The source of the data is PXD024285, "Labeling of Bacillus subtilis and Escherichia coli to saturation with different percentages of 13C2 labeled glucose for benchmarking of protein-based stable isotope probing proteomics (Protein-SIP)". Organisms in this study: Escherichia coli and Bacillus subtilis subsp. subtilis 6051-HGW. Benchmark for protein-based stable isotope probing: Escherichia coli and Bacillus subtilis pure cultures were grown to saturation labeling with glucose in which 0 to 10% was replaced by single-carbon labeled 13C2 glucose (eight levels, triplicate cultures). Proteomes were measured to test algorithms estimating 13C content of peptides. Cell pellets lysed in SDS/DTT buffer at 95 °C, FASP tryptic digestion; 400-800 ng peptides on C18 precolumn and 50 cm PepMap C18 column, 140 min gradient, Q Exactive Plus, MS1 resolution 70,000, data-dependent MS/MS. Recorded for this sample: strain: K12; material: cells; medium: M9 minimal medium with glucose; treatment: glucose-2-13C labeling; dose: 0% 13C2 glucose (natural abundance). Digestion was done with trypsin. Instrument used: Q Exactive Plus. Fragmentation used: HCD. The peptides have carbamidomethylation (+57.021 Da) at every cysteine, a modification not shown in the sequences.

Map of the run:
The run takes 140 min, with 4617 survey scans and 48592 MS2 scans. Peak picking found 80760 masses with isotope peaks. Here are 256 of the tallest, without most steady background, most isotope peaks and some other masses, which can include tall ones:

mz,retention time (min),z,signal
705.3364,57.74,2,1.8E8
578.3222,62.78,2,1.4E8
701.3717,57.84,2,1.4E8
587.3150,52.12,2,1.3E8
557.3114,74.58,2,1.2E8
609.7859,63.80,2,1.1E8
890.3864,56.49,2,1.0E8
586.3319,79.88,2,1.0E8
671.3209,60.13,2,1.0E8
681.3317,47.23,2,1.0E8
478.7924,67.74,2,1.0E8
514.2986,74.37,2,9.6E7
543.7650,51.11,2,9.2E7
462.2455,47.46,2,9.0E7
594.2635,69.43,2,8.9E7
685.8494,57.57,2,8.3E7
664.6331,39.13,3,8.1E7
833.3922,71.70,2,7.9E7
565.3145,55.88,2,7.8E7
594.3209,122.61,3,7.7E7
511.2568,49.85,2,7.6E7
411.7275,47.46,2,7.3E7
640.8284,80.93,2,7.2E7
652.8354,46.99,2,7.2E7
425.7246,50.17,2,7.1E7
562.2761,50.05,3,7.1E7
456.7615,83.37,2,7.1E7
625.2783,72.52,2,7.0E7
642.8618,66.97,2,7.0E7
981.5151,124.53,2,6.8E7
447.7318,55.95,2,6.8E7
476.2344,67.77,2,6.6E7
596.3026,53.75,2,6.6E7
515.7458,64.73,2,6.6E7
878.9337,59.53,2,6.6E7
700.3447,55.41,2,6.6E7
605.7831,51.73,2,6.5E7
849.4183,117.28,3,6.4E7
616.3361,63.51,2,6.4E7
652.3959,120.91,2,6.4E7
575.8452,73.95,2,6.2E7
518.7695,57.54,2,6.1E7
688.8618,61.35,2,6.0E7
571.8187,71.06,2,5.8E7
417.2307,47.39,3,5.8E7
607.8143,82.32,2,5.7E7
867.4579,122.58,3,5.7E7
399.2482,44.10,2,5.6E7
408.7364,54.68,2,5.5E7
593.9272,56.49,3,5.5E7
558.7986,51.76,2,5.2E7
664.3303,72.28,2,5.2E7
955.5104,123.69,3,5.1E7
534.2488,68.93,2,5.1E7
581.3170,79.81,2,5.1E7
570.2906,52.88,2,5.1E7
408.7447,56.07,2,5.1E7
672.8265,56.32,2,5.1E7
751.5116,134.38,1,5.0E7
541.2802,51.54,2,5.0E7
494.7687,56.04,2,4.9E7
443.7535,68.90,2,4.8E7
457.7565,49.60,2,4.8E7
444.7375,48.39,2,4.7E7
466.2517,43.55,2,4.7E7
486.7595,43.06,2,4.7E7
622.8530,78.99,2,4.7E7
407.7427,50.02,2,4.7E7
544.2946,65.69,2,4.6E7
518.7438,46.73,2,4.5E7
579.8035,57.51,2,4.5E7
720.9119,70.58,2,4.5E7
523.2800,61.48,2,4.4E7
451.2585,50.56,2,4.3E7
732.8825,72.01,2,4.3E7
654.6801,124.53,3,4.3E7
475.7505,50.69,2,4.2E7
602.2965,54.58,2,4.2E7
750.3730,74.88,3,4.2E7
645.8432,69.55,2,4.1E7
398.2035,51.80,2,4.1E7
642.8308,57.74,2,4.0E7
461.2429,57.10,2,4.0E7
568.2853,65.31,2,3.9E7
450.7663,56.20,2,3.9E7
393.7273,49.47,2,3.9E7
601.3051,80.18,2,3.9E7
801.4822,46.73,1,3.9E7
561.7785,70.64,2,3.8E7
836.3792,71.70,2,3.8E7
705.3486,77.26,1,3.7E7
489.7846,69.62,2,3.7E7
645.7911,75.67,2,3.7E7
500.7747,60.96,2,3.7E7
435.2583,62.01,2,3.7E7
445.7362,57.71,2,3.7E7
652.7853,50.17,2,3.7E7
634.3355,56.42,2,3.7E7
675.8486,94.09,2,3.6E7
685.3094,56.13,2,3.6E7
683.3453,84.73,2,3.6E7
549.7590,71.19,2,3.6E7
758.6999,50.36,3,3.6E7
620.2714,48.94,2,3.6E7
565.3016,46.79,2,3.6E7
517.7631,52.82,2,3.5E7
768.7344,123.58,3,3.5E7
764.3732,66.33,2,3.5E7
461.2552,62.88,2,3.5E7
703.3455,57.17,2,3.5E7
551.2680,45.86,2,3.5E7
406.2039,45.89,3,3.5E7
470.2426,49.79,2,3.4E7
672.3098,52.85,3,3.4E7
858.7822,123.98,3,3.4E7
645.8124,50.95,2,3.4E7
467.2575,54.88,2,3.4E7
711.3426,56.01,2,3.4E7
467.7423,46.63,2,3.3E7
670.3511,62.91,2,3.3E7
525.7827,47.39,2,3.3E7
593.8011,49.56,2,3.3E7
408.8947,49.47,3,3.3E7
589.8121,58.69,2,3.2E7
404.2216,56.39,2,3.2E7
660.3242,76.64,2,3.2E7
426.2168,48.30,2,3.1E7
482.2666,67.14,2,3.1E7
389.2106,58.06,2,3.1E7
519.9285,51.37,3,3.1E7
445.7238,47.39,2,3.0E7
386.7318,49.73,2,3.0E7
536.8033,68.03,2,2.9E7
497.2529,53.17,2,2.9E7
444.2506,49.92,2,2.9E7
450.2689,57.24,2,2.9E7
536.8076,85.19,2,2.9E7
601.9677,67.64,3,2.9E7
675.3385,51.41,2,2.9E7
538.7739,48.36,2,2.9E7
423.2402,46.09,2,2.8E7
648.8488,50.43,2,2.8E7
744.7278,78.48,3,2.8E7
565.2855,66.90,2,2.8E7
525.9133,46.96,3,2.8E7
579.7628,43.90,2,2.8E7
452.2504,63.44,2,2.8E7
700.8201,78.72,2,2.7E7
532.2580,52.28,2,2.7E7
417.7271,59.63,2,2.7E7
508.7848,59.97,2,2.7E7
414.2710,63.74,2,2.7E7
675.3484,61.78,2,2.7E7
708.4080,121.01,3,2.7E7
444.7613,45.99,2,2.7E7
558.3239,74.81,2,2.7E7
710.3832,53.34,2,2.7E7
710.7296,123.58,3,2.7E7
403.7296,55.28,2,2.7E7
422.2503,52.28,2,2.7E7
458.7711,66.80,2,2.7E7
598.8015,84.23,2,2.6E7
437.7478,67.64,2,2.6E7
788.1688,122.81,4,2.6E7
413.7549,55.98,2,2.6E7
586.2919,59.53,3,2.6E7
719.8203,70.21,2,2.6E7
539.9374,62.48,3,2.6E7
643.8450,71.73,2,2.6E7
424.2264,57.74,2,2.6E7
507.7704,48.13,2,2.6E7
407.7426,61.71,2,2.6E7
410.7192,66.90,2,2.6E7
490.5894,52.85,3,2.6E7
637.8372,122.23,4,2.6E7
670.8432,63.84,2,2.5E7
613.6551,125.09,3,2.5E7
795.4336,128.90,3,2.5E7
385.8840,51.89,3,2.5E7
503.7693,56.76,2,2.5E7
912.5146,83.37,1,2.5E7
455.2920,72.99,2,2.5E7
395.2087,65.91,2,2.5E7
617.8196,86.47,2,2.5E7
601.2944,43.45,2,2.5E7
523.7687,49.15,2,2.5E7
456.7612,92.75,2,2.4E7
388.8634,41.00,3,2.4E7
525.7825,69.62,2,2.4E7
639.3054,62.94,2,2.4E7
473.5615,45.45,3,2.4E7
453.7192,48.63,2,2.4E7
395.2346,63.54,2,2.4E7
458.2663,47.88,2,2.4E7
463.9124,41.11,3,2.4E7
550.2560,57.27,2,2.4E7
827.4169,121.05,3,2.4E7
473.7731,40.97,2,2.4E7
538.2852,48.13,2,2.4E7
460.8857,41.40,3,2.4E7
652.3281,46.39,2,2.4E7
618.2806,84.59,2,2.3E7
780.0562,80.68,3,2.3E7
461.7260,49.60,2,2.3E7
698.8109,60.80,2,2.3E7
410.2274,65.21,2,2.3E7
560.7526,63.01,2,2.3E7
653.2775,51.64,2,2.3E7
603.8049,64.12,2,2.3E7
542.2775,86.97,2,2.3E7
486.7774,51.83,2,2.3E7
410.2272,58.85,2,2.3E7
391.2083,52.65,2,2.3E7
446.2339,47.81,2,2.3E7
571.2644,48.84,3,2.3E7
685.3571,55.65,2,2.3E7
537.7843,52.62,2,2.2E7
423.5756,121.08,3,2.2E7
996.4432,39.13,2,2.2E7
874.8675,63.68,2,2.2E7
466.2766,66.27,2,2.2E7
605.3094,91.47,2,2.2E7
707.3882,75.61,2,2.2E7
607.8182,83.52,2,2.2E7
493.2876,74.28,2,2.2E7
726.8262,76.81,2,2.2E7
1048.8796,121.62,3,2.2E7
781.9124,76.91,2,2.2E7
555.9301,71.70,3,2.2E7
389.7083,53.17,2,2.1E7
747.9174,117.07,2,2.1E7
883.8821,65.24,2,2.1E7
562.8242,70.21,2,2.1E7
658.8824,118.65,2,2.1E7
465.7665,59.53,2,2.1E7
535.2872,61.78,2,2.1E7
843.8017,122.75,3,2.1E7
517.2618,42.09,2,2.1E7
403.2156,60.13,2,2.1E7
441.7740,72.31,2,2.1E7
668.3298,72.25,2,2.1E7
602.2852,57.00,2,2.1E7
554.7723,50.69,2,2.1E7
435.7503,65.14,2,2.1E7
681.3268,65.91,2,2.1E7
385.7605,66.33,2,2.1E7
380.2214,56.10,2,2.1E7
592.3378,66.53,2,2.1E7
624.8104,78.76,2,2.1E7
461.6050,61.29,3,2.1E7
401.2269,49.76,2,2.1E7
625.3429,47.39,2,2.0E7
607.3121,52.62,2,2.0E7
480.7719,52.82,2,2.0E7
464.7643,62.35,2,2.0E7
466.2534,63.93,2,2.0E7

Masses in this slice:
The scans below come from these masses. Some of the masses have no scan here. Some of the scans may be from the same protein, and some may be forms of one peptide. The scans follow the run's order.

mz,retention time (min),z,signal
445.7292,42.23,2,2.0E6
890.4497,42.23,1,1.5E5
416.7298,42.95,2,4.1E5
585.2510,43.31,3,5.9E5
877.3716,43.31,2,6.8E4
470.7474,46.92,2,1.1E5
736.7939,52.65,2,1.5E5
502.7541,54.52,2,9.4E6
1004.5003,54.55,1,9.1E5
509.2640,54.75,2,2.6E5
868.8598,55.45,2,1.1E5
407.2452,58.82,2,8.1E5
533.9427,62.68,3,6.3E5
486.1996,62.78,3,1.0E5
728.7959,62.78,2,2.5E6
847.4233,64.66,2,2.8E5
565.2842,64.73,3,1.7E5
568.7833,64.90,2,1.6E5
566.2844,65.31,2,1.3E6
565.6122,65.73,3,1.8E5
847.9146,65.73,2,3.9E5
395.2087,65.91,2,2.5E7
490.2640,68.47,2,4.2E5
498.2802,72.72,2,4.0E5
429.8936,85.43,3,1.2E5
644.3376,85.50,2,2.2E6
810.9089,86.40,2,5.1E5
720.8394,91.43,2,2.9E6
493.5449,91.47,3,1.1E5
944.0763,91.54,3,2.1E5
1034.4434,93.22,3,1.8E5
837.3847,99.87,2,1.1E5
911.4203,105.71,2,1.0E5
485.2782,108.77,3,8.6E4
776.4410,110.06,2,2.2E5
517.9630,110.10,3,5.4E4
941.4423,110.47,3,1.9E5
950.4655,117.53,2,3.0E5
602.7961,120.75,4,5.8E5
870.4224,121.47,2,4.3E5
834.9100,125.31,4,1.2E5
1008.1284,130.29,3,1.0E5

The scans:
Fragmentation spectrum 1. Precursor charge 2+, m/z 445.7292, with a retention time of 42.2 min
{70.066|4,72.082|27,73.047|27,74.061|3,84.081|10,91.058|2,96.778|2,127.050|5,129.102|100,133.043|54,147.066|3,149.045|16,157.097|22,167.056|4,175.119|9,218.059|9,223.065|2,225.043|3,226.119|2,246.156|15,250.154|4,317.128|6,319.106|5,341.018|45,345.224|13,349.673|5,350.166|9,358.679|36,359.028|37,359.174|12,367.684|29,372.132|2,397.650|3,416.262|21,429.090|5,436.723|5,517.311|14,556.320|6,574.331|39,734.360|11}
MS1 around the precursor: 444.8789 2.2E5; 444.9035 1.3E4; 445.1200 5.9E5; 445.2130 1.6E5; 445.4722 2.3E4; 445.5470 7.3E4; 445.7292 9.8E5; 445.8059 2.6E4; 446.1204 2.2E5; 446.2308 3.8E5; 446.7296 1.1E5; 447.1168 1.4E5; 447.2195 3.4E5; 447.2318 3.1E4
Leading candidate: GVCGTAVAR
Confidence: 99%
Protein: Free methionine-R-sulfoxide reductase (msrC, P76270)
Annotation:
- V immonium, 72.082
- T immonium, 74.061
- a_2, 129.102
- C(cam) immonium, 133.043
- b_2, 157.097
- y_1, 175.119
- int CG, 218.059
- y_2, 246.156
- y_5-H2O++, 250.154
- b_3, 317.128
- int CGT, 319.106
- y_3, 345.224
- y_7-H2O++, 358.679
- y_7-NH3++, 359.174
- y_7++, 367.684
- y_4, 416.262
- precursor-H2O++, 436.723
- y_5, 517.311
- y_6-H2O, 556.320
- y_6, 574.331
- y_7, 734.360

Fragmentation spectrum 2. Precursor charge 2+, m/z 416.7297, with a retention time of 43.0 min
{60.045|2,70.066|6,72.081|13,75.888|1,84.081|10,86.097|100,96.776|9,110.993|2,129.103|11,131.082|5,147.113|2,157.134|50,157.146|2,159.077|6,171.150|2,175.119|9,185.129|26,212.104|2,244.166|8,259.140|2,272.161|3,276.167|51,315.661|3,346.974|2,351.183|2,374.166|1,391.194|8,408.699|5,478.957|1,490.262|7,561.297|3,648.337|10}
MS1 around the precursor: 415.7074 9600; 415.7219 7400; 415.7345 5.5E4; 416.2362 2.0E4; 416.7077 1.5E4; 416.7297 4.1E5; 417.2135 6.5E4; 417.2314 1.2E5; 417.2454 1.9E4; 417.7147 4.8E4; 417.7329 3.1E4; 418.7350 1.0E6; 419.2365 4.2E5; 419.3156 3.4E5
Leading candidate: LASAVDTR
Confidence: 99%
Protein: Phospho-2-dehydro-3-deoxyheptonate aldolase, Trp-sensitive (aroH, P00887)
Annotation:
- S immonium, 60.045
- V immonium, 72.081
- L/I immonium, 86.097
- int AS-CO, 131.082
- a_2, 157.134
- int AS, 159.077
- y_1, 175.119
- b_2, 185.129
- a_3, 244.166
- y_2-NH3, 259.140
- b_3, 272.161
- y_2, 276.167
- y_6-H2O++, 315.661
- y_7-H2O++, 351.183
- y_3-NH3, 374.166
- y_3, 391.194
- y_4, 490.262
- y_5, 561.297
- y_6, 648.337

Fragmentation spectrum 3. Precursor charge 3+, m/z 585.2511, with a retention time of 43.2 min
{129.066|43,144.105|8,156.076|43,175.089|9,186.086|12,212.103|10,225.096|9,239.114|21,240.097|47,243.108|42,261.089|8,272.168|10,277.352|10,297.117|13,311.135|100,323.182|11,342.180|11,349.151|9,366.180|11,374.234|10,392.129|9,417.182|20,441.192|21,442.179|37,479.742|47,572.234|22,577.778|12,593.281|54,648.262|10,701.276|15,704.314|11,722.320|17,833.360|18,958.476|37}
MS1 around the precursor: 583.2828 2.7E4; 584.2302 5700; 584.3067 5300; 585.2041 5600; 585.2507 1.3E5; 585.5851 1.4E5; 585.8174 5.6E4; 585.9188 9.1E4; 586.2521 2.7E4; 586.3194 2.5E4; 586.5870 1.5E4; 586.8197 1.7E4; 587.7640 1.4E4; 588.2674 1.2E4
Leading candidate: QQAMMEGQQEGGHVSH
Confidence: 90%
Protein: Protein TraQ (traQ, P18033)
Annotation:
- y_1, 156.076
- int GQ, 186.086
- y_2-H2O, 225.096
- b_2-H2O, 239.114
- b_2-NH3, 240.097
- y_2, 243.108
- int ME, 261.089
- b_3-NH3, 311.135
- y_3, 342.180
- int MME, 392.129
- y_8-NH3++, 417.182
- b_4-H2O, 441.192
- b_4-NH3, 442.179
- b_5-H2O, 572.234
- y_6, 593.281
- y_12++, 648.262
- b_6-H2O, 701.276
- y_7-H2O, 704.314
- y_7, 722.320
- y_8-NH3, 833.360

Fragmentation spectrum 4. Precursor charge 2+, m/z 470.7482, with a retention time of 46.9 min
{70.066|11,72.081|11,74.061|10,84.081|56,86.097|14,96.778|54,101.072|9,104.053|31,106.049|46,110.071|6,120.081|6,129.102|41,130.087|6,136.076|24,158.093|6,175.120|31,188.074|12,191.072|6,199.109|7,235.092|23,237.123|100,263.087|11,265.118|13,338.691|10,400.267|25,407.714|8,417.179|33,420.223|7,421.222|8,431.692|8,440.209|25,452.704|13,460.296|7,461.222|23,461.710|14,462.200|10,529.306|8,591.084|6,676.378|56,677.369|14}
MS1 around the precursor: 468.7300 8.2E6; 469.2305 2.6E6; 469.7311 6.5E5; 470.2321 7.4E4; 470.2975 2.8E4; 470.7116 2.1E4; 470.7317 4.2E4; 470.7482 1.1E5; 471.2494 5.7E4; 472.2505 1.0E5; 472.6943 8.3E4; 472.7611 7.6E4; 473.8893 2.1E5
Leading candidate: TYFEKPR
Confidence: 99%
Protein: Phospho-2-dehydro-3-deoxyheptonate aldolase, Trp-sensitive (aroH, P00887)
Annotation:
- P immonium, 70.066
- a_1, 74.061
- K-NH3 immonium, 84.081
- F immonium, 120.081
- Y immonium, 136.076
- y_1-NH3, 158.093
- y_1, 175.120
- a_2, 237.123
- b_2, 265.118
- y_5++, 338.691
- y_3, 400.267
- y_6++, 420.223
- y_4, 529.306
- y_5, 676.378

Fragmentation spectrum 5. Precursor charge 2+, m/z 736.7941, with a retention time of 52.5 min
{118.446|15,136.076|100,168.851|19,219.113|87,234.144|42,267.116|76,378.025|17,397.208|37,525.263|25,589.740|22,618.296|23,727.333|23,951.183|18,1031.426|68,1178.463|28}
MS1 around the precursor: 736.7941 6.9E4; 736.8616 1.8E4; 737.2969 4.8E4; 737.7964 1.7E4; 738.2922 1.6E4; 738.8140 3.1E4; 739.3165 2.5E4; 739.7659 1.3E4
Leading candidate: YMM[Oxidation]DNNYQYSK
Confidence: 99%
Protein: ADP-L-glycero-D-manno-heptose-6-epimerase (hldD, P67911)
Annotation:
- Y immonium, 136.076
- y_2, 234.144
- a_2, 267.116
- y_3, 397.208
- y_4, 525.263
- y_9++, 589.740
- y_8, 1031.426
- y_9, 1178.463

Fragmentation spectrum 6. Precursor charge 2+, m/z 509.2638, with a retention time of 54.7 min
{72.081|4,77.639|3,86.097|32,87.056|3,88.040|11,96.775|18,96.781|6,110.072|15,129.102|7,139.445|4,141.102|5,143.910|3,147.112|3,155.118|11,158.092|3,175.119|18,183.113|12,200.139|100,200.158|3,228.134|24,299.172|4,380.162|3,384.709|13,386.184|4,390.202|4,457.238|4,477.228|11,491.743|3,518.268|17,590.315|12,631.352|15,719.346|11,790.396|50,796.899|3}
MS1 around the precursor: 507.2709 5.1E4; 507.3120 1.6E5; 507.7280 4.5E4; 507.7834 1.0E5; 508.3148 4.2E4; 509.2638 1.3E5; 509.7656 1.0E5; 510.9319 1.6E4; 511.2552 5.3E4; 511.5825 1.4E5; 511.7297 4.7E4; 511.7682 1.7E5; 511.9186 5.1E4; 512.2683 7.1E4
Leading candidate: NIAELSGGEK
Confidence: 99%
Protein: Probable iron export ATP-binding protein FetA (fetA, P77279)
Annotation:
- L/I immonium, 86.097
- a_1, 87.056
- y_1-H2O, 129.102
- y_1, 147.112
- a_2, 200.139
- b_2, 228.134
- b_3, 299.172
- y_4, 390.202
- y_5, 477.228
- y_6, 590.315
- y_7, 719.346
- y_8, 790.396

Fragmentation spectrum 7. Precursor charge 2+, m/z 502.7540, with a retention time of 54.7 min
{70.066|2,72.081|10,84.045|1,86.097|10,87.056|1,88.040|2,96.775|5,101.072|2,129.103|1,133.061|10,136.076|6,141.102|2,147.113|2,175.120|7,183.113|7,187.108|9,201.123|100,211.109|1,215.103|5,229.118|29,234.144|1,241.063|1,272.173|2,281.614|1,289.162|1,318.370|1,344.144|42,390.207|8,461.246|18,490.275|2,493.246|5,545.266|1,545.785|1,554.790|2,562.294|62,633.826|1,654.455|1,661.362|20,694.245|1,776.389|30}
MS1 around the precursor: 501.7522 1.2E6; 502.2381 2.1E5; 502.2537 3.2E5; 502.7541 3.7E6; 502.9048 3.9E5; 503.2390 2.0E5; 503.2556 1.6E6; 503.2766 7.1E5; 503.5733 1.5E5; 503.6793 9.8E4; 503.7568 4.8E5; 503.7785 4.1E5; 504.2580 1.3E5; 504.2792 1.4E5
Leading candidate: DLDVTATNR
Confidence: 99%
Protein: Carbonic anhydrase 2 (can, P61517)
Annotation:
- V immonium, 72.081
- L/I immonium, 86.097
- N immonium, 87.056
- a_1, 88.040
- y_1, 175.120
- int DV-CO, 187.108
- a_2, 201.123
- b_2-H2O, 211.109
- int DV, 215.103
- b_2, 229.118
- y_2, 289.162
- b_3, 344.144
- y_3, 390.207
- y_4, 461.246
- y_5-NH3, 545.266
- y_5, 562.294
- y_6, 661.362
- y_7, 776.389

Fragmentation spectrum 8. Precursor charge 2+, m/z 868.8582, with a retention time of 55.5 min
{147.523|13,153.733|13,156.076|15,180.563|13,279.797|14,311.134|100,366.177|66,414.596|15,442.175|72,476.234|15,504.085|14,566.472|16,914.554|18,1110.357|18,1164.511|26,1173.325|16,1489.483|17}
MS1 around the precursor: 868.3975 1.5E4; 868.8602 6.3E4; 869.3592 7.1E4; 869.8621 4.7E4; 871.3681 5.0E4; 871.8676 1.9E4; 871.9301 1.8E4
Leading candidate: [Gln->pyro-Glu]-QQAMMEGQQEGGHVSH
Confidence: 90%
Protein: Protein TraQ (traQ, P18033)
Annotation:
- y_1, 156.076
- b_3, 311.134
- b_4, 442.175
- y_11, 1164.511

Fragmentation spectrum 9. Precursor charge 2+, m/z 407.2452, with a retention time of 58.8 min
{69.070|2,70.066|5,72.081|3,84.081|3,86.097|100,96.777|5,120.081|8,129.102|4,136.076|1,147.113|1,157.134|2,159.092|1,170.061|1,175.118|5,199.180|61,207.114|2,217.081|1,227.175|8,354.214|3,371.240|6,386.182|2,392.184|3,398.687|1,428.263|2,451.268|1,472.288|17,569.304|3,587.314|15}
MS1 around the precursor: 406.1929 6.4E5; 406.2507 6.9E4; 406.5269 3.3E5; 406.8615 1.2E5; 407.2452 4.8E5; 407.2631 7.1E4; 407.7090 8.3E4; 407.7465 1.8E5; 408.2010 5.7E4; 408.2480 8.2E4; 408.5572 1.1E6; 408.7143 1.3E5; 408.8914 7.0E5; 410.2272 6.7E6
Leading candidate: LIDTPVR
Confidence: 98%
Protein: Septum site-determining protein MinC (minC, P18196)
Annotation:
- P immonium, 70.066
- V immonium, 72.081
- L/I immonium, 86.097
- y_1, 175.118
- a_2, 199.180
- int DT, 217.081
- b_2, 227.175
- y_3-NH3, 354.214
- y_3, 371.240
- y_4, 472.288
- y_5-H2O, 569.304
- y_5, 587.314

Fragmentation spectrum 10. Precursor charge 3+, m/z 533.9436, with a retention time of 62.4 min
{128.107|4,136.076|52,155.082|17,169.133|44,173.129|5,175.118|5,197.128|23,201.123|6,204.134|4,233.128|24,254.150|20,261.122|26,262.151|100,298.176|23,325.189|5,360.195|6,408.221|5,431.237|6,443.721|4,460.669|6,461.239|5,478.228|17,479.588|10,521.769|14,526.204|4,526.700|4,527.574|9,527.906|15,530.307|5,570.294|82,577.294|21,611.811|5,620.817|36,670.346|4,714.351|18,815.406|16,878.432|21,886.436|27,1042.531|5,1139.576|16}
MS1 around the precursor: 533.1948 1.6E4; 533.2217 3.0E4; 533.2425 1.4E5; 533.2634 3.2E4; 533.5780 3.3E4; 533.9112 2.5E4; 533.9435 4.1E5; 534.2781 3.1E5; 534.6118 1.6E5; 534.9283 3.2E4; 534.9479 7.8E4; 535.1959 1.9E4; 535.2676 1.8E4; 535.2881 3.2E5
Leading candidate: YPVTPGVATHVTDSR
Confidence: 99%
Protein: Phospho-2-dehydro-3-deoxyheptonate aldolase, Trp-sensitive (aroH, P00887)
Annotation:
- Y immonium, 136.076
- int PG, 155.082
- int PV-CO, 169.133
- int VT-CO, 173.129
- y_1, 175.118
- int PV, 197.128
- int VT, 201.123
- a_2, 233.128
- int PGV, 254.150
- b_2, 261.122
- y_2, 262.151
- int PVT, 298.176
- int PGVA, 325.189
- b_3, 360.195
- y_8++, 443.721
- b_4, 461.239
- y_4, 478.228
- y_14+++, 479.588
- y_10++, 521.769
- y_11++, 570.294
- y_5, 577.294
- y_12-H2O++, 611.811
- y_12++, 620.817
- y_13++, 670.346
- y_6, 714.351
- y_7, 815.406
- y_8, 886.436
- y_10, 1042.531
- y_11, 1139.576

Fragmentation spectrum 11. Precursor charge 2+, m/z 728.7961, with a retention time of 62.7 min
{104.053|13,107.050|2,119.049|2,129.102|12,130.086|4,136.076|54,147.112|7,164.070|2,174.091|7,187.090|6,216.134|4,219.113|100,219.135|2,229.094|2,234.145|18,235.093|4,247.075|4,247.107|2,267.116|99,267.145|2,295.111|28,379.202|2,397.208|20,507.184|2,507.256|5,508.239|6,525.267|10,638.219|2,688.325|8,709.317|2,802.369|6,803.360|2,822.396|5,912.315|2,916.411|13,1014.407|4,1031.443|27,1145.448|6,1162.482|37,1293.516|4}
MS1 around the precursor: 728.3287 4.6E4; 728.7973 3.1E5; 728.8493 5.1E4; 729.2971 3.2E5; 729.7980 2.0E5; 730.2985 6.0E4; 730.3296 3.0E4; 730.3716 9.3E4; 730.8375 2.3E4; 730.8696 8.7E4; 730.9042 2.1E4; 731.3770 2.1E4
Relative to scan 5, this peptide measures about 16.00 Da lighter. Recurring here: that scan's y_2, y_3, y_4 and y_8. Moved by the same mass: that scan's y_9 to 1162.482.
Leading candidate: YMMDNNYQYSK
Confidence: 99%
Protein: ADP-L-glycero-D-manno-heptose-6-epimerase (hldD, P67911)
Annotation:
- M immonium, 104.053
- y_1-H2O, 129.102
- y_1-NH3, 130.086
- Y immonium, 136.076
- y_1, 147.112
- y_2-H2O, 216.134
- int NN, 229.094
- y_2, 234.145
- int MD, 247.075
- a_2, 267.116
- b_2, 295.111
- y_3-H2O, 379.202
- y_3, 397.208
- int DNNY, 507.184
- y_4-H2O, 507.256
- y_4-NH3, 508.239
- y_4, 525.267
- y_5, 688.325
- y_6, 802.369
- y_7, 916.411
- y_8-NH3, 1014.407
- y_8, 1031.443
- y_9-NH3, 1145.448
- y_9, 1162.482
- y_10, 1293.516

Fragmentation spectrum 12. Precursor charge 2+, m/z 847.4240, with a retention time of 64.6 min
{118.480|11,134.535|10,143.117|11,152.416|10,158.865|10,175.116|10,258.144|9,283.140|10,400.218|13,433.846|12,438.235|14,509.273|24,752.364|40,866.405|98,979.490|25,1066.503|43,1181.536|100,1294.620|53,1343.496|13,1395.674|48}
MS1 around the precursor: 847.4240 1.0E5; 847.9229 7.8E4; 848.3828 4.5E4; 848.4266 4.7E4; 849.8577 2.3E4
Leading candidate: VAQTLDSINGGEAYQK
Confidence: 99%
Protein: Glutamate--cysteine ligase (gshA, Q8X900)
Annotation:
- a_2, 143.117
- y_2-NH3, 258.144
- b_4, 400.218
- y_3, 438.235
- y_4, 509.273
- y_7, 752.364
- y_8, 866.405
- y_9, 979.490
- y_10, 1066.503
- y_11, 1181.536
- y_12, 1294.620
- y_13, 1395.674

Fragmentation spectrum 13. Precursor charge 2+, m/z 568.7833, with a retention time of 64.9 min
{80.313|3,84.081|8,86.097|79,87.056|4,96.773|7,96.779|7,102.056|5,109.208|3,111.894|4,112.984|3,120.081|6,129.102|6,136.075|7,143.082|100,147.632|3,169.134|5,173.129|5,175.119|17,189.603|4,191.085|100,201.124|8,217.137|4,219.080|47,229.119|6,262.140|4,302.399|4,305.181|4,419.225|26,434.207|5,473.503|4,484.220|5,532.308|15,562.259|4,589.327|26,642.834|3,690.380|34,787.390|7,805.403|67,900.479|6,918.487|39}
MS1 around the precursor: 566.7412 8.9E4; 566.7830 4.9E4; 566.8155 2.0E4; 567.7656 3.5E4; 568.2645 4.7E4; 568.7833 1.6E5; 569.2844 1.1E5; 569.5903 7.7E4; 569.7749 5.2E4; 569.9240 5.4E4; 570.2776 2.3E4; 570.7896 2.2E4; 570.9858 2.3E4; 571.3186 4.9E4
Leading candidate: SMIDTGIGGTGK
Confidence: 99%
Protein: Glutamate--cysteine ligase (gshA, Q8X900)
Annotation:
- K-NH3 immonium, 84.081
- L/I immonium, 86.097
- y_1-H2O, 129.102
- a_2, 191.085
- int ID-CO, 201.124
- b_2, 219.080
- int ID, 229.119
- y_3, 305.181
- y_5, 419.225
- y_6, 532.308
- y_7, 589.327
- y_8, 690.380
- y_9-H2O, 787.390
- y_9, 805.403
- y_10-H2O, 900.479
- y_10, 918.487

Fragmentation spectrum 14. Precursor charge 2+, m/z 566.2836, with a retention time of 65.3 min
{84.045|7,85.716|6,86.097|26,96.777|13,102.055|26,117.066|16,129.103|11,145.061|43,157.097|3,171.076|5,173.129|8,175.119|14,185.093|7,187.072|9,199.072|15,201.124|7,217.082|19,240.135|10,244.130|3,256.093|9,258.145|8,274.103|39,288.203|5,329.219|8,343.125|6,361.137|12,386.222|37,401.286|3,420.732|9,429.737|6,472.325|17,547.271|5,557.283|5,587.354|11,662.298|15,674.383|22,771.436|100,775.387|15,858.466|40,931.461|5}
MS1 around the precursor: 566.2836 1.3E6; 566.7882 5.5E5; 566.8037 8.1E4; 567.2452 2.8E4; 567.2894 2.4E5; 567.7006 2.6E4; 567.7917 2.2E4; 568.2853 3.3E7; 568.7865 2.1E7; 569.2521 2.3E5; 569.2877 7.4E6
Leading candidate: SGESPSDALLR
Confidence: 99%
Protein: Glutamate--cysteine ligase (gshA, Q8X900)
Annotation:
- E-H2O immonium, 84.045
- L/I immonium, 86.097
- E immonium, 102.055
- a_2, 117.066
- b_2, 145.061
- int SP-CO, 157.097
- y_1, 175.119
- int SP, 185.093
- int GE, 187.072
- int ES-H2O, 199.072
- int ES, 217.082
- b_3-H2O, 256.093
- b_3, 274.103
- y_2, 288.203
- b_4-H2O, 343.125
- b_4, 361.137
- y_7++, 386.222
- y_3, 401.286
- y_8-H2O++, 420.732
- y_8++, 429.737
- y_4, 472.325
- precursor-H2O++, 557.283
- y_5, 587.354
- y_6, 674.383
- y_7, 771.436
- y_8, 858.466

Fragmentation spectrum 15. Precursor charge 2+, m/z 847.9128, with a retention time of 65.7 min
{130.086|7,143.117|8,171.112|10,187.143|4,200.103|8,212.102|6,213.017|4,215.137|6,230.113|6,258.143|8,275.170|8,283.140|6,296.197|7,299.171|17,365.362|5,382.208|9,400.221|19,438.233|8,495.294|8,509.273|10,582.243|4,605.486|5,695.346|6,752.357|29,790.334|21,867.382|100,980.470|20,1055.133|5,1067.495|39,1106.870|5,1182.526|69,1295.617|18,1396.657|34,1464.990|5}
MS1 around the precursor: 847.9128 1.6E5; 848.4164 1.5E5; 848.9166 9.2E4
Compared with scan 12, this peptide measures about 0.98 Da heavier. Recurring here: scan 12's b_4, y_3, y_4 and y_7. Shifted by that mass: that scan's y_8 to 867.382, y_9 to 980.470, y_10 to 1067.495, y_11 to 1182.526, y_12 to 1295.617.
Leading candidate: VAQTLDSIN[Deamidated]GGEAYQK
Confidence: 99%
Protein: Glutamate--cysteine ligase (gshA, Q8X900)
Annotation:
- y_1-NH3, 130.086
- a_2, 143.117
- b_2, 171.112
- int TL-CO, 187.143
- int AQ, 200.103
- int QT-H2O, 212.102
- int TL, 215.137
- int QT, 230.113
- y_2-NH3, 258.143
- y_2, 275.170
- b_3, 299.171
- b_4-H2O, 382.208
- b_4, 400.221
- y_3, 438.233
- b_5-H2O, 495.294
- y_4, 509.273
- y_6, 695.346
- y_7, 752.357
- y_8, 867.382
- y_9, 980.470
- y_10, 1067.495
- y_11, 1182.526
- y_12, 1295.617
- y_13, 1396.657

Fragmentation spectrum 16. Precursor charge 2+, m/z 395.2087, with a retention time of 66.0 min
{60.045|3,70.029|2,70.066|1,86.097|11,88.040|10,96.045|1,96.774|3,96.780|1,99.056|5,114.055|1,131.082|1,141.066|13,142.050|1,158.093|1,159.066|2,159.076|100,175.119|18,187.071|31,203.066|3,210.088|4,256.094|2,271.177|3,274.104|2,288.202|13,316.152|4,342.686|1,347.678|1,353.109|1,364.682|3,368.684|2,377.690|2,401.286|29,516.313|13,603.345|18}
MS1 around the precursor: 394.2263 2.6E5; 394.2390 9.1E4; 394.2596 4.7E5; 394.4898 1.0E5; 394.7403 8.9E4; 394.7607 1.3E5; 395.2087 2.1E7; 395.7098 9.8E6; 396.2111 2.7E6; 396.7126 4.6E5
Leading candidate: DASDLLR
Confidence: 75%
Annotation:
- S immonium, 60.045
- L/I immonium, 86.097
- a_1, 88.040
- y_1-NH3, 158.093
- a_2, 159.076
- y_1, 175.119
- b_2, 187.071
- int SD, 203.066
- b_3-H2O, 256.094
- y_2-NH3, 271.177
- b_3, 274.104
- y_2, 288.202
- int SDL, 316.152
- y_3, 401.286
- y_4, 516.313
- y_5, 603.345

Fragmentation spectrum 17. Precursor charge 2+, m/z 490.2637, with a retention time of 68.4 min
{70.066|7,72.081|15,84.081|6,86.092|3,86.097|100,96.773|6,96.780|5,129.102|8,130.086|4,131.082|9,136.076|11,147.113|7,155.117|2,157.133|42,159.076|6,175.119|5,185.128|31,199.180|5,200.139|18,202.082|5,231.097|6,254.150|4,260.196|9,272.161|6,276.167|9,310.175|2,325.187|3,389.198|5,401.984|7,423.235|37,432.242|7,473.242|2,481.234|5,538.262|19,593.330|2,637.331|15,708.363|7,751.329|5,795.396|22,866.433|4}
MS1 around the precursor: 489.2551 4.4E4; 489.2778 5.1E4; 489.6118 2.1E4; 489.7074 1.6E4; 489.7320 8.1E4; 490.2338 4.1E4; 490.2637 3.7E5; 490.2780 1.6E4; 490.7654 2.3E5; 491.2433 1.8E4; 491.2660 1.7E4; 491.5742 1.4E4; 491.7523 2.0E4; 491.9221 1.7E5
Against scan 2, the neutral mass is about 147.07 Da heavier. Recurring here: scan 2's b_2 and b_3. Moved by the same mass: that scan's y_2 to 423.235 (y_3 here), y_3 to 538.262 (y_4 here), y_4 to 637.331 (y_5 here), y_5 to 708.363 (y_6 here), y_6 to 795.396 (y_7 here).
Leading candidate: LASAVDTRF
Confidence: 99%
Protein: Phospho-2-dehydro-3-deoxyheptonate aldolase, Trp-sensitive (aroH, P00887)
Annotation:
- V immonium, 72.081
- L/I immonium, 86.097
- int AS-CO, 131.082
- a_2, 157.133
- int AS, 159.076
- b_2, 185.128
- b_3-H2O, 254.150
- b_3, 272.161
- b_4-H2O, 325.187
- y_7-H2O++, 389.198
- y_3, 423.235
- y_4, 538.262
- y_5, 637.331
- y_6, 708.363
- y_7, 795.396
- y_8, 866.433

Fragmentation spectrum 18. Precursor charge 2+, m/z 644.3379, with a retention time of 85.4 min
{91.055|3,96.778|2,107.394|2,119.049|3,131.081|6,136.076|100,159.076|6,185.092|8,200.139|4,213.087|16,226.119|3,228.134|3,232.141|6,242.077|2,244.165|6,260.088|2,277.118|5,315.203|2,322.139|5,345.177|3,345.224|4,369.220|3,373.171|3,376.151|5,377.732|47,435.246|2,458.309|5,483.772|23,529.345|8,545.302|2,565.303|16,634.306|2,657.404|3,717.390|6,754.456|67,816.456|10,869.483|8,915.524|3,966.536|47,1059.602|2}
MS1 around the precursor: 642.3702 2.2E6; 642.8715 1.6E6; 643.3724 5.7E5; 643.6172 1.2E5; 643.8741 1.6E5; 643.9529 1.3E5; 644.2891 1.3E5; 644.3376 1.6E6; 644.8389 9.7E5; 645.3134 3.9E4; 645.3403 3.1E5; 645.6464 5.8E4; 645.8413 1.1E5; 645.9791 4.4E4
Leading candidate: SAYPDPQALIGR
Confidence: 99%
Protein: Methionine--tRNA ligase (metG, P00959)
Annotation:
- a_2, 131.081
- Y immonium, 136.076
- b_2, 159.076
- int PD-CO, 185.092
- int PD, 213.087
- int PQ, 226.119
- y_2, 232.141
- b_3, 322.139
- y_3, 345.224
- y_7-NH3++, 369.220
- int YPD, 376.151
- y_7++, 377.732
- y_8++, 435.246
- y_4, 458.309
- y_9++, 483.772
- y_5, 529.345
- y_10++, 565.303
- y_6, 657.404
- y_7, 754.456
- y_8, 869.483
- y_9, 966.536

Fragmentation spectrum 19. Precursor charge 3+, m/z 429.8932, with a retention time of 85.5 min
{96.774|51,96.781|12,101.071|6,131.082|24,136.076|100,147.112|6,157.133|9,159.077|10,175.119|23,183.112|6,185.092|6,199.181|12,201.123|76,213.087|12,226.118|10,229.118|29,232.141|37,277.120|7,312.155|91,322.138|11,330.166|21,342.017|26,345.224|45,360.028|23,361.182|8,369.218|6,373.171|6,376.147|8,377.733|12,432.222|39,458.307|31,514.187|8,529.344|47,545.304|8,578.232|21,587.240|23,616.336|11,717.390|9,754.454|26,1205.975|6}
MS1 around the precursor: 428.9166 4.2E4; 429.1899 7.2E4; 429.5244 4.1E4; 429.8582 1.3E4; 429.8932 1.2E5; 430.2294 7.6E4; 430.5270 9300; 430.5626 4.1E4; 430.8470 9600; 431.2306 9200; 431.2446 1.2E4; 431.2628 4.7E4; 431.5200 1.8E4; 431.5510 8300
Same neutral mass as scan 18, at another charge and at about the same time. Recurring here: scan 18's b_2, b_3, y_2, y_3, y_4, y_5, y_7 and y_7++.
Leading candidate: SAYPDPQALIGR
Confidence: 99%
Protein: Methionine--tRNA ligase (metG, P00959)
Annotation:
- Q immonium, 101.071
- a_2, 131.082
- Y immonium, 136.076
- b_2, 159.077
- y_1, 175.119
- int PD-CO, 185.092
- int PD, 213.087
- int PQ, 226.118
- y_2, 232.141
- b_3, 322.138
- y_3, 345.224
- y_7-NH3++, 369.218
- int YPD, 376.147
- y_7++, 377.733
- y_4, 458.307
- y_5, 529.344
- y_7, 754.454

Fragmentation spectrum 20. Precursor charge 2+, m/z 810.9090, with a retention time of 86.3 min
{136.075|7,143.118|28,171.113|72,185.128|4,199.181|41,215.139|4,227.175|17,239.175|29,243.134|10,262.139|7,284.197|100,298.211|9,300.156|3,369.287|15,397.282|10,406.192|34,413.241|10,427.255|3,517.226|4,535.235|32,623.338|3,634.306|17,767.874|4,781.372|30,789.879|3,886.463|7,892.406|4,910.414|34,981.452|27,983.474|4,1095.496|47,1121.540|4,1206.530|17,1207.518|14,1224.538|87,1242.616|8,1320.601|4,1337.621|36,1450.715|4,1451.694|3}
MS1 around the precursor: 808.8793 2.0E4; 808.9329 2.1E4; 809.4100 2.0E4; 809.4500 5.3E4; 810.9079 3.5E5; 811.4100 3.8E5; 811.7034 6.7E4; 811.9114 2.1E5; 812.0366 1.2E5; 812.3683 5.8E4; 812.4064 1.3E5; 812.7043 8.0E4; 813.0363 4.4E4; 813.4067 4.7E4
Leading candidate: VALIENAEFVEGSDK
Confidence: 99%
Protein: Methionine--tRNA ligase (metG, P00959)
Annotation:
- a_2, 143.118
- b_2, 171.113
- int AL, 185.128
- int LI-CO, 199.181
- int IE-CO, 215.139
- int LI, 227.175
- int IE, 243.134
- y_2, 262.139
- b_3, 284.197
- int ALI, 298.211
- a_4, 369.287
- b_4, 397.282
- y_4, 406.192
- int ALIE, 427.255
- y_5-H2O, 517.226
- y_5, 535.235
- b_6-NH3, 623.338
- y_6, 634.306
- y_7, 781.372
- y_8-H2O, 892.406
- y_8, 910.414
- y_9, 981.452
- y_10, 1095.496
- y_11-H2O, 1206.530
- y_11-NH3, 1207.518
- y_11, 1224.538
- y_12-NH3, 1320.601
- y_12, 1337.621
- y_13, 1450.715

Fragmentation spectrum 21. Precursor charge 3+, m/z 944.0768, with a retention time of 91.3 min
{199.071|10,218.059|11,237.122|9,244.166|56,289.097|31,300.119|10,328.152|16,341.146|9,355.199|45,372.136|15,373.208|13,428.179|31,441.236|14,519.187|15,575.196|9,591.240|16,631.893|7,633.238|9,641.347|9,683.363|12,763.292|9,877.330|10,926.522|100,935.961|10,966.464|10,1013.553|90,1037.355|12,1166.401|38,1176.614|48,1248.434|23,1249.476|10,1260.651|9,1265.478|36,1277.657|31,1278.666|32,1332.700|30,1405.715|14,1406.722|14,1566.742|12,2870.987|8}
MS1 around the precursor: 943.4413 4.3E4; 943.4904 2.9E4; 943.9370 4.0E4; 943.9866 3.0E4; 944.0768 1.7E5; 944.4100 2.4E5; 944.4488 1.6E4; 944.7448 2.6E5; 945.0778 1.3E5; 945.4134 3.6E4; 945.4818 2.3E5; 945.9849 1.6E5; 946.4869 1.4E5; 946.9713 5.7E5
Leading candidate: SPDQYGDNCEVCGATYSPTELIEPK
Confidence: 95%
Protein: Methionine--tRNA ligase (metG, P00959)
Annotation:
- int CG, 218.059
- y_2, 244.166
- int CGA, 289.097
- b_3, 300.119
- int PTE, 328.152
- int PDQ, 341.146
- y_3-H2O, 355.199
- y_3, 373.208
- b_4, 428.179
- int PTEL, 441.236
- b_5, 591.240
- int PTELIE, 683.363
- b_7, 763.292
- b_8, 877.330
- y_8, 926.522
- y_9, 1013.553
- b_9, 1037.355
- b_10, 1166.401
- y_10, 1176.614
- b_11-NH3, 1248.434
- y_11-NH3, 1260.651
- b_11, 1265.478
- y_11, 1277.657
- y_11 iso1, 1278.666
- y_13, 1405.715
- y_13 iso1, 1406.722

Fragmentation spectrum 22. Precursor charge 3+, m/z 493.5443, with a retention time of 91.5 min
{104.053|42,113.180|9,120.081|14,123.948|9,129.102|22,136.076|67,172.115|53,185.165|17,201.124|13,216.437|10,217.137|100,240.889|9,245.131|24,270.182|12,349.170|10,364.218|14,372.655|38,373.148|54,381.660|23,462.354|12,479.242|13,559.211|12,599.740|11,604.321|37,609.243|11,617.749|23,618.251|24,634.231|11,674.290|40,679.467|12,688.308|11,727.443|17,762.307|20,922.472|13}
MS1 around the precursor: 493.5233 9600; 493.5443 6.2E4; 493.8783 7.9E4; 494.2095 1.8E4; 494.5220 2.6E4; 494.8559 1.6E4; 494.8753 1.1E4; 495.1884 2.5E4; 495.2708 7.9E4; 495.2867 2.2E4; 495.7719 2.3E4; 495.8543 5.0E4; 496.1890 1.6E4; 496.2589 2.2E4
Leading candidate: MLVEEDPGFFEK with a calcium ion in place of two protons (+37.947 Da) (unlocalised)
Confidence: 30%
Protein: Carbonic anhydrase 2 (can, P61517), if the peptide is right
Annotation:
- M immonium, 104.053
- F immonium, 120.081
- y_1-H2O, 129.102
- a_2, 217.137
- b_2, 245.131
- y_6-H2O++, 372.655
- y_6-NH3++, 373.148
- y_6++, 381.660
- y_9-H2O++, 559.211
- y_10-NH3++, 609.243
- y_10++, 617.749
- y_10++ iso1, 618.251
- y_11++, 674.290
- y_6, 762.307

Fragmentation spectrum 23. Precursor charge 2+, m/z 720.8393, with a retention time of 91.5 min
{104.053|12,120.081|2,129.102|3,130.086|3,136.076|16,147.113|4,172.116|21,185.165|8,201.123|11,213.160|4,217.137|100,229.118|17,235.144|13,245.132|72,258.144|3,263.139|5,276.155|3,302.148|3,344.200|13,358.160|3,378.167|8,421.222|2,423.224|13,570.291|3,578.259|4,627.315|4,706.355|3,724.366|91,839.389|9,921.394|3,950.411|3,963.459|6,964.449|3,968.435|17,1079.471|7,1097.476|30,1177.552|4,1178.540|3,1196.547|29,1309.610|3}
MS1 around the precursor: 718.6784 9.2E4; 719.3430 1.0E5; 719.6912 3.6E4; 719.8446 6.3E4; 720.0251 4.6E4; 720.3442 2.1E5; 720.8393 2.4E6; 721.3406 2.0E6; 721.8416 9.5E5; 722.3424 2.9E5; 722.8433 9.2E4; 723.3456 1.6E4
Leading candidate: MLVEEDPGFFEK
Confidence: 99%
Protein: Carbonic anhydrase 2 (can, P61517)
Annotation:
- M immonium, 104.053
- F immonium, 120.081
- y_1-H2O, 129.102
- y_1-NH3, 130.086
- y_1, 147.113
- int LV-CO, 185.165
- int VE-CO, 201.123
- int LV, 213.160
- a_2, 217.137
- int VE, 229.118
- b_2, 245.132
- y_2-H2O, 258.144
- y_2, 276.155
- int PGF, 302.148
- b_3, 344.200
- int VEE, 358.160
- y_3, 423.224
- y_4, 570.291
- int PGFFE, 578.259
- y_5, 627.315
- y_6-H2O, 706.355
- y_6, 724.366
- y_7, 839.389
- y_8, 968.435
- y_9-H2O, 1079.471
- y_9, 1097.476
- y_10-H2O, 1178.540
- y_10, 1196.547

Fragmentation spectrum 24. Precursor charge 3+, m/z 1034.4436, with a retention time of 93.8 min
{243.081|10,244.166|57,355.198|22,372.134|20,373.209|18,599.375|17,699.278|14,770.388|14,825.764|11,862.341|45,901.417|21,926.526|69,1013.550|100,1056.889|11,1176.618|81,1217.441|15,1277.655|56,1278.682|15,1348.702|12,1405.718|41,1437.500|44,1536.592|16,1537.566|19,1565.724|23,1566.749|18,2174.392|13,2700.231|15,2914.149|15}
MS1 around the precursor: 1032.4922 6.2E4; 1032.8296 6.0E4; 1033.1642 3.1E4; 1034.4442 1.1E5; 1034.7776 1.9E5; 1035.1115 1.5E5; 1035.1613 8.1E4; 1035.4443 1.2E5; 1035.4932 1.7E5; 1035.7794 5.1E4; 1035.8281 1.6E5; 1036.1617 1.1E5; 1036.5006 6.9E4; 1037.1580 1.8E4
Against scan 21, the neutral mass is about 271.10 Da heavier. The peaks in common include scan 21's y_2, y_3, y_8, y_9, y_10, y_11 and y_13. Moved by the same mass: that scan's b_4 to 699.278 (b_6 here), b_5 to 862.341 (b_7 here), b_10 to 1437.500 (b_12 here), b_11 to 1536.592 (b_13 here).
Leading candidate: CKSPDQ[Ammonia-loss]YGDNCEVCGATYSPTELIEPK
Confidence: 65%
Protein: Methionine--tRNA ligase (metG, P00959), if the peptide is right
Annotation:
- y_2, 244.166
- y_3-H2O, 355.198
- y_3, 373.209
- y_5, 599.375
- b_6, 699.278
- b_7, 862.341
- y_8, 926.526
- y_9, 1013.550
- y_10, 1176.618
- y_11, 1277.655
- y_12, 1348.702
- y_13, 1405.718
- b_12, 1437.500
- b_13, 1536.592

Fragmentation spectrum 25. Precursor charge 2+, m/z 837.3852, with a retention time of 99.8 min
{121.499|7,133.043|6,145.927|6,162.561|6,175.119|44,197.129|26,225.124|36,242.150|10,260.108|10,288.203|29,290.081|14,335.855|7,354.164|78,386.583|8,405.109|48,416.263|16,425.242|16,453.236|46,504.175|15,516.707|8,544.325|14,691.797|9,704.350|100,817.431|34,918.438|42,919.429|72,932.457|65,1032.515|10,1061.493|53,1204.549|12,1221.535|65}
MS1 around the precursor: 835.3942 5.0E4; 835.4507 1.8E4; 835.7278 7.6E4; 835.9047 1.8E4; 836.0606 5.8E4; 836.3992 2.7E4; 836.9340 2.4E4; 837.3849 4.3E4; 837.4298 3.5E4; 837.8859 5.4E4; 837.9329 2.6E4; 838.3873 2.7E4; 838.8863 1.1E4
Leading candidate: [Gln->pyro-Glu]-QLEVCEDICQQIR
Confidence: 99%
Protein: Phospho-2-dehydro-3-deoxyheptonate aldolase, Trp-sensitive (aroH, P00887)
Annotation:
- C(cam) immonium, 133.043
- y_1, 175.119
- a_2, 197.129
- b_2, 225.124
- int QI, 242.150
- int VC, 260.108
- y_2, 288.203
- int CE, 290.081
- b_3, 354.164
- int CED, 405.109
- y_3, 416.263
- a_4, 425.242
- b_4, 453.236
- int VCED, 504.175
- y_4, 544.325
- y_5, 704.350
- y_6, 817.431
- y_7, 932.457
- y_8, 1061.493
- y_9, 1221.535

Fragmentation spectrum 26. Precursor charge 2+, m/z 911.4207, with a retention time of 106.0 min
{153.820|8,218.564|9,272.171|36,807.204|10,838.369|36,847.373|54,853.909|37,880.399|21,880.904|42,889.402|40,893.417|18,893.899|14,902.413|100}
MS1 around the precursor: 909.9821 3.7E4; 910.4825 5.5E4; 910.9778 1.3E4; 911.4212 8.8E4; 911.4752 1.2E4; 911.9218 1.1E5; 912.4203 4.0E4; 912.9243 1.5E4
Leading candidate: no reliable match

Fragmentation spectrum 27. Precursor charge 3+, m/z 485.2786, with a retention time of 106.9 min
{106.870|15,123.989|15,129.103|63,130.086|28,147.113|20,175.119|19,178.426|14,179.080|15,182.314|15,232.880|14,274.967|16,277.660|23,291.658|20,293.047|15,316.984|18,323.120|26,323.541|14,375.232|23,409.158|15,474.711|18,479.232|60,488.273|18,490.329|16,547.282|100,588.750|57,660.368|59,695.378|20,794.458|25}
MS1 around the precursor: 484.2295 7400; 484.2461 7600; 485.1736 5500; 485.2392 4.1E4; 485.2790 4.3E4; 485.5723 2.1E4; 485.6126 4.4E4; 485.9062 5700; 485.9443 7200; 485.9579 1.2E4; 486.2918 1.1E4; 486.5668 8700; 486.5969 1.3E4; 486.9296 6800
Leading candidate: unidentified

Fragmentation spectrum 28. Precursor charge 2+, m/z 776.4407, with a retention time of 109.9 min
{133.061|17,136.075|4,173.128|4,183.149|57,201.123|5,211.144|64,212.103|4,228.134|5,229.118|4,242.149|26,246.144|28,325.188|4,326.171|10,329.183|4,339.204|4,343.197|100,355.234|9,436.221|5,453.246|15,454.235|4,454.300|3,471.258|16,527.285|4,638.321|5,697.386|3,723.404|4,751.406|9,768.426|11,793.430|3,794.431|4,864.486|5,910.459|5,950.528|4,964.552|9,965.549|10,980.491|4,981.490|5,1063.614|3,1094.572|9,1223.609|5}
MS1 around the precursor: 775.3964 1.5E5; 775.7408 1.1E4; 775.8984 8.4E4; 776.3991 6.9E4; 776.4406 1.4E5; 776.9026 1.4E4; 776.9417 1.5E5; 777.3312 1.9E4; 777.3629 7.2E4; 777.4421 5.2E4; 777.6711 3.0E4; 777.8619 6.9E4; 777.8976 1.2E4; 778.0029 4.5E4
Leading candidate: LQLVENALTVQPLN
Confidence: 99%
Protein: Septum site-determining protein MinC (minC, P18196)
Annotation:
- y_1, 133.061
- int TV-CO, 173.128
- int PL-CO, 183.149
- int TV, 201.123
- int PL, 211.144
- y_2-H2O, 228.134
- y_2-NH3, 229.118
- b_2, 242.149
- y_2, 246.144
- y_3-H2O, 325.188
- y_3-NH3, 326.171
- int TVQ, 329.183
- int QPL, 339.204
- y_3, 343.197
- b_3, 355.234
- y_4-H2O, 453.246
- y_4-NH3, 454.235
- b_4, 454.300
- y_4, 471.258
- b_6, 697.386
- b_7-NH3, 751.406
- b_7, 768.426
- b_8-NH3, 864.486
- b_9-H2O, 964.552
- b_9-H2O iso1, 965.549
- b_10-H2O, 1063.614

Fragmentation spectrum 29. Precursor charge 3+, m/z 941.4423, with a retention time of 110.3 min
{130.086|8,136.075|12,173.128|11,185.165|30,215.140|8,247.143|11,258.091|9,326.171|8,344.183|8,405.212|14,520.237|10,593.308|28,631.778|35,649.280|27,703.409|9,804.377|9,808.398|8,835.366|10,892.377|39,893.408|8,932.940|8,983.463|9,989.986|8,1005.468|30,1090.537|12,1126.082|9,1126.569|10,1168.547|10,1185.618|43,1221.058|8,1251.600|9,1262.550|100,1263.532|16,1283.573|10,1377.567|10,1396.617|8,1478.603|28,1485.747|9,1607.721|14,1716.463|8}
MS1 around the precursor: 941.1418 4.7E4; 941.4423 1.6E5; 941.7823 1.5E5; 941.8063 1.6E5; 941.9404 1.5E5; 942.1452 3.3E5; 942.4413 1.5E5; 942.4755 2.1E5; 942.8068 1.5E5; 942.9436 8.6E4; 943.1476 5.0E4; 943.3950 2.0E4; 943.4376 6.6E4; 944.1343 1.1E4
Leading candidate: IVGSQPLTYGQSITDPCLGWEDTER
Confidence: 90%
Protein: Phospho-2-dehydro-3-deoxyheptonate aldolase, Trp-sensitive (aroH, P00887)
Annotation:
- Y immonium, 136.075
- a_2, 185.165
- int LT, 215.140
- int PC, 258.091
- y_3, 405.212
- y_4, 520.237
- y_10++, 631.778
- y_5, 649.280
- y_6, 835.366
- y_7, 892.377
- y_8, 1005.468
- b_11-H2O, 1126.569
- y_10, 1262.550
- y_11, 1377.567
- y_12, 1478.603

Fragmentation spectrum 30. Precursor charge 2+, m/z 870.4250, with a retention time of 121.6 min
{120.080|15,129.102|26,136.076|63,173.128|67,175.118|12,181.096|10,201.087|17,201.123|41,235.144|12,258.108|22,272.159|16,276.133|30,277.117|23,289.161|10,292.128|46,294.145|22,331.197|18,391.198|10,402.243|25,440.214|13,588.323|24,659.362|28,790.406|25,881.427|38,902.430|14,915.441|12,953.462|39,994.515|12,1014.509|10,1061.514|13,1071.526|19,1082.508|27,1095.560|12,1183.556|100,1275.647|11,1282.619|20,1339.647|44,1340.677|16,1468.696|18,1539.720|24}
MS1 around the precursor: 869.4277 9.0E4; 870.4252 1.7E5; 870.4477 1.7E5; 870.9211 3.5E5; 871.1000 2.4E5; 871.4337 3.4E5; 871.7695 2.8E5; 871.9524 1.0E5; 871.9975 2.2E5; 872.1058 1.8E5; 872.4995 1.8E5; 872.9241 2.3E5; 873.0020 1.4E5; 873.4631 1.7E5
Leading candidate: TVAEGVTEYMAWLNR
Confidence: 99%
Protein: ADP-L-glycero-D-manno-heptose-6-epimerase (hldD, P67911)
Annotation:
- Y immonium, 136.076
- a_2, 173.128
- y_1, 175.118
- int AE, 201.087
- b_2, 201.123
- int AEG, 258.108
- b_3, 272.159
- y_2, 289.161
- y_3, 402.243
- b_5-H2O, 440.214
- y_4, 588.323
- y_5, 659.362
- y_6, 790.406
- y_7, 953.462
- y_8, 1082.508
- y_9, 1183.556
- y_10, 1282.619
- y_11, 1339.647
- y_12, 1468.696
- y_13, 1539.720

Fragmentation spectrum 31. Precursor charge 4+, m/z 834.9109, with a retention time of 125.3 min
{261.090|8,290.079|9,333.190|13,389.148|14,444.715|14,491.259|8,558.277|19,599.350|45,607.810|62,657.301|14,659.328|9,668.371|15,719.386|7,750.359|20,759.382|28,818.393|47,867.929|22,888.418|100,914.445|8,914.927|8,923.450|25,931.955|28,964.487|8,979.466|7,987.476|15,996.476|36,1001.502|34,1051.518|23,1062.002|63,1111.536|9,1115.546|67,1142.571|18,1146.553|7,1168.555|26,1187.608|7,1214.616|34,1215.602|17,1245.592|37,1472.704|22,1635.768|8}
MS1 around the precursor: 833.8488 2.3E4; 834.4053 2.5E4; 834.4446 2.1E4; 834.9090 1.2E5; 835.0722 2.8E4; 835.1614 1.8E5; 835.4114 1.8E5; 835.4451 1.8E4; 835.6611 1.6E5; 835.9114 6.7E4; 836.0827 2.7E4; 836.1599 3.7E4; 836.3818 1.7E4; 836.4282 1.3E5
Leading candidate: RLDTLCELNVMEQVYNLGHSTIMQSAWK
Confidence: 99%
Protein: Carbonic anhydrase 2 (can, P61517)
Annotation:
- int ME, 261.090
- int CE, 290.079
- y_2, 333.190
- int MEQ, 389.148
- b_7++, 444.715
- y_4, 491.259
- b_9++, 558.277
- b_5, 599.350
- b_10++, 607.810
- y_6, 750.359
- b_6, 759.382
- y_14++, 818.393
- y_15++, 867.929
- b_7, 888.418
- y_16-NH3++, 923.450
- y_16++, 931.955
- y_8, 964.487
- y_17-H2O++, 987.476
- y_17++, 996.476
- b_8, 1001.502
- y_9, 1051.518
- y_18++, 1062.002
- y_19++, 1111.536
- b_9, 1115.546
- y_20++, 1168.555
- b_10, 1214.616
- y_11, 1245.592
- y_13, 1472.704
- y_14, 1635.768

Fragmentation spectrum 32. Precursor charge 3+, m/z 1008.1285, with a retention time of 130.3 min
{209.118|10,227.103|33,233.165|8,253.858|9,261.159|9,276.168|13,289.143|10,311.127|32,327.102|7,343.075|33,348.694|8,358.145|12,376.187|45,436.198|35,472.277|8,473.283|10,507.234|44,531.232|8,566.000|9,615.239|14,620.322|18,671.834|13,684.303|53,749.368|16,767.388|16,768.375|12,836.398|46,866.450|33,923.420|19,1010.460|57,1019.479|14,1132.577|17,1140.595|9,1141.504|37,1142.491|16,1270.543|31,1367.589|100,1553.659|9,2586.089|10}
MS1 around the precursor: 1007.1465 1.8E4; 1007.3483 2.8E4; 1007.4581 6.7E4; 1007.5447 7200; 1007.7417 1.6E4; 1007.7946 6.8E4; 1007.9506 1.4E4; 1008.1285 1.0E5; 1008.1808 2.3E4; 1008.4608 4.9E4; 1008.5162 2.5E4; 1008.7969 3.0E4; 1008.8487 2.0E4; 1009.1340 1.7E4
Leading candidate: FLDLFMVWCALADAPEMSSSELACTR isolated at M+2
Confidence: 99%
Protein: Glutamate--cysteine ligase (gshA, Q8X900)
Annotation:
- int PE, 227.103
- a_2, 233.165
- b_2, 261.159
- y_2, 276.168
- int PEM, 358.145
- b_3, 376.187
- y_3, 436.198
- y_4, 507.234
- y_5, 620.322
- y_12++, 684.303
- y_6, 749.368
- b_6, 767.388
- y_7, 836.398
- b_7, 866.450
- y_8, 923.420
- y_9, 1010.460
- y_10, 1141.504
- y_11, 1270.543
- y_12, 1367.589
- y_14, 1553.659

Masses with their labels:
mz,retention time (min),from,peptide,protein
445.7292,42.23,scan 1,GVCGTAVAR,msrC
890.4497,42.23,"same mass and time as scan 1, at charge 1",GVCGTAVAR,msrC
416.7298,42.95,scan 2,LASAVDTR,aroH
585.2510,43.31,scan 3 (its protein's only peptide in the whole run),QQAMMEGQQEGGHVSH,traQ (rests on one peptide)
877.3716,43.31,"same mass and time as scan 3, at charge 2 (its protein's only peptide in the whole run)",QQAMMEGQQEGGHVSH,traQ (rests on one peptide)
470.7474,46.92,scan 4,TYFEKPR,aroH
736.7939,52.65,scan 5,YMM[Oxidation]DNNYQYSK,hldD
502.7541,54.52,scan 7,DLDVTATNR,can
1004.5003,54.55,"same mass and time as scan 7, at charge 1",DLDVTATNR,can
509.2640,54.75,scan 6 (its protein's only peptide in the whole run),NIAELSGGEK,fetA (rests on one peptide)
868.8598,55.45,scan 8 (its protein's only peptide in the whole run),[Gln->pyro-Glu]-QQAMMEGQQEGGHVSH,traQ (rests on one peptide)
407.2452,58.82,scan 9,LIDTPVR,minC
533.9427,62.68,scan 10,YPVTPGVATHVTDSR,aroH
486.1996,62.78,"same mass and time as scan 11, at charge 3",YMMDNNYQYSK,hldD
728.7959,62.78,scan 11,YMMDNNYQYSK,hldD
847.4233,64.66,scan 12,VAQTLDSINGGEAYQK,gshA
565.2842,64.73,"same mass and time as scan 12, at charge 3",VAQTLDSINGGEAYQK,gshA
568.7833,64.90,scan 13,SMIDTGIGGTGK,gshA
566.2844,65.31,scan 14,SGESPSDALLR,gshA
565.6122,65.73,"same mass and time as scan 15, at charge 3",VAQTLDSIN[Deamidated]GGEAYQK,gshA
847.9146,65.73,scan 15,VAQTLDSIN[Deamidated]GGEAYQK,gshA
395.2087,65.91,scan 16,DASDLLR (uncertain),-
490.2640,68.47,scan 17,LASAVDTRF,aroH
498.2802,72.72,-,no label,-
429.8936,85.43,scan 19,SAYPDPQALIGR,metG
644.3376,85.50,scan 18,SAYPDPQALIGR,metG
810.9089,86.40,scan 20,VALIENAEFVEGSDK,metG
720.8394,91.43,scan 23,MLVEEDPGFFEK,can
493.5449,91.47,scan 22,MLVEEDPGFFEK + a calcium ion in place of two protons (+37.947 Da) (site open) (only a guess),"can, if the peptide is right"
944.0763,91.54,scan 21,SPDQYGDNCEVCGATYSPTELIEPK,metG
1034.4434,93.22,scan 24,CKSPDQ[Ammonia-loss]YGDNCEVCGATYSPTELIEPK (uncertain),"metG, if the peptide is right"
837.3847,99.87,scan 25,[Gln->pyro-Glu]-QLEVCEDICQQIR,aroH
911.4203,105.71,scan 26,no label,-
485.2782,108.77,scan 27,no label,-
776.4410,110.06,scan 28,LQLVENALTVQPLN,minC
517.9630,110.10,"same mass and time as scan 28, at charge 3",LQLVENALTVQPLN,minC
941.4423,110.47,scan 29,IVGSQPLTYGQSITDPCLGWEDTER,aroH
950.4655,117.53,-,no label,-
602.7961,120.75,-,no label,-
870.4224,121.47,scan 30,TVAEGVTEYMAWLNR,hldD
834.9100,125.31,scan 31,RLDTLCELNVMEQVYNLGHSTIMQSAWK,can
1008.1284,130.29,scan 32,FLDLFMVWCALADAPEMSSSELACTR isolated at M+2,gshA

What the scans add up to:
- Scans 2, 4, 10, 17, 25 and 29: 6 peptides of Phospho-2-dehydro-3-deoxyheptonate aldolase, Trp-sensitive (aroH, P00887). These scans cover residues 25-39, 92-98, 277-289, 311-335 and 340-348 of its 348 residues.
- Scans 5, 11 and 30: 2 peptides of ADP-L-glycero-D-manno-heptose-6-epimerase (hldD, P67911). These scans cover residues 88-98 and 294-308 of its 310 residues.
- Scans 7, 23 and 31: 3 peptides of Carbonic anhydrase 2 (can, P61517). These scans cover residues 17-28, 142-169 and 190-198 of its 220 residues. Scan 22 may belong here too.
- Scans 9 and 28: 2 peptides of Septum site-determining protein MinC (minC, P18196). These scans cover residues 127-133 and 218-231 of its 231 residues.
- Scans 12, 13, 14, 15 and 32: 4 peptides of Glutamate--cysteine ligase (gshA, Q8X900). These scans cover residues 311-321, 349-374, 416-431 and 454-465 of its 518 residues.
- Scans 18, 19, 20 and 21: 3 peptides of Methionine--tRNA ligase (metG, P00959). These scans cover residues 151-175, 583-597 and 618-629 of its 677 residues. Scan 24 may belong here too.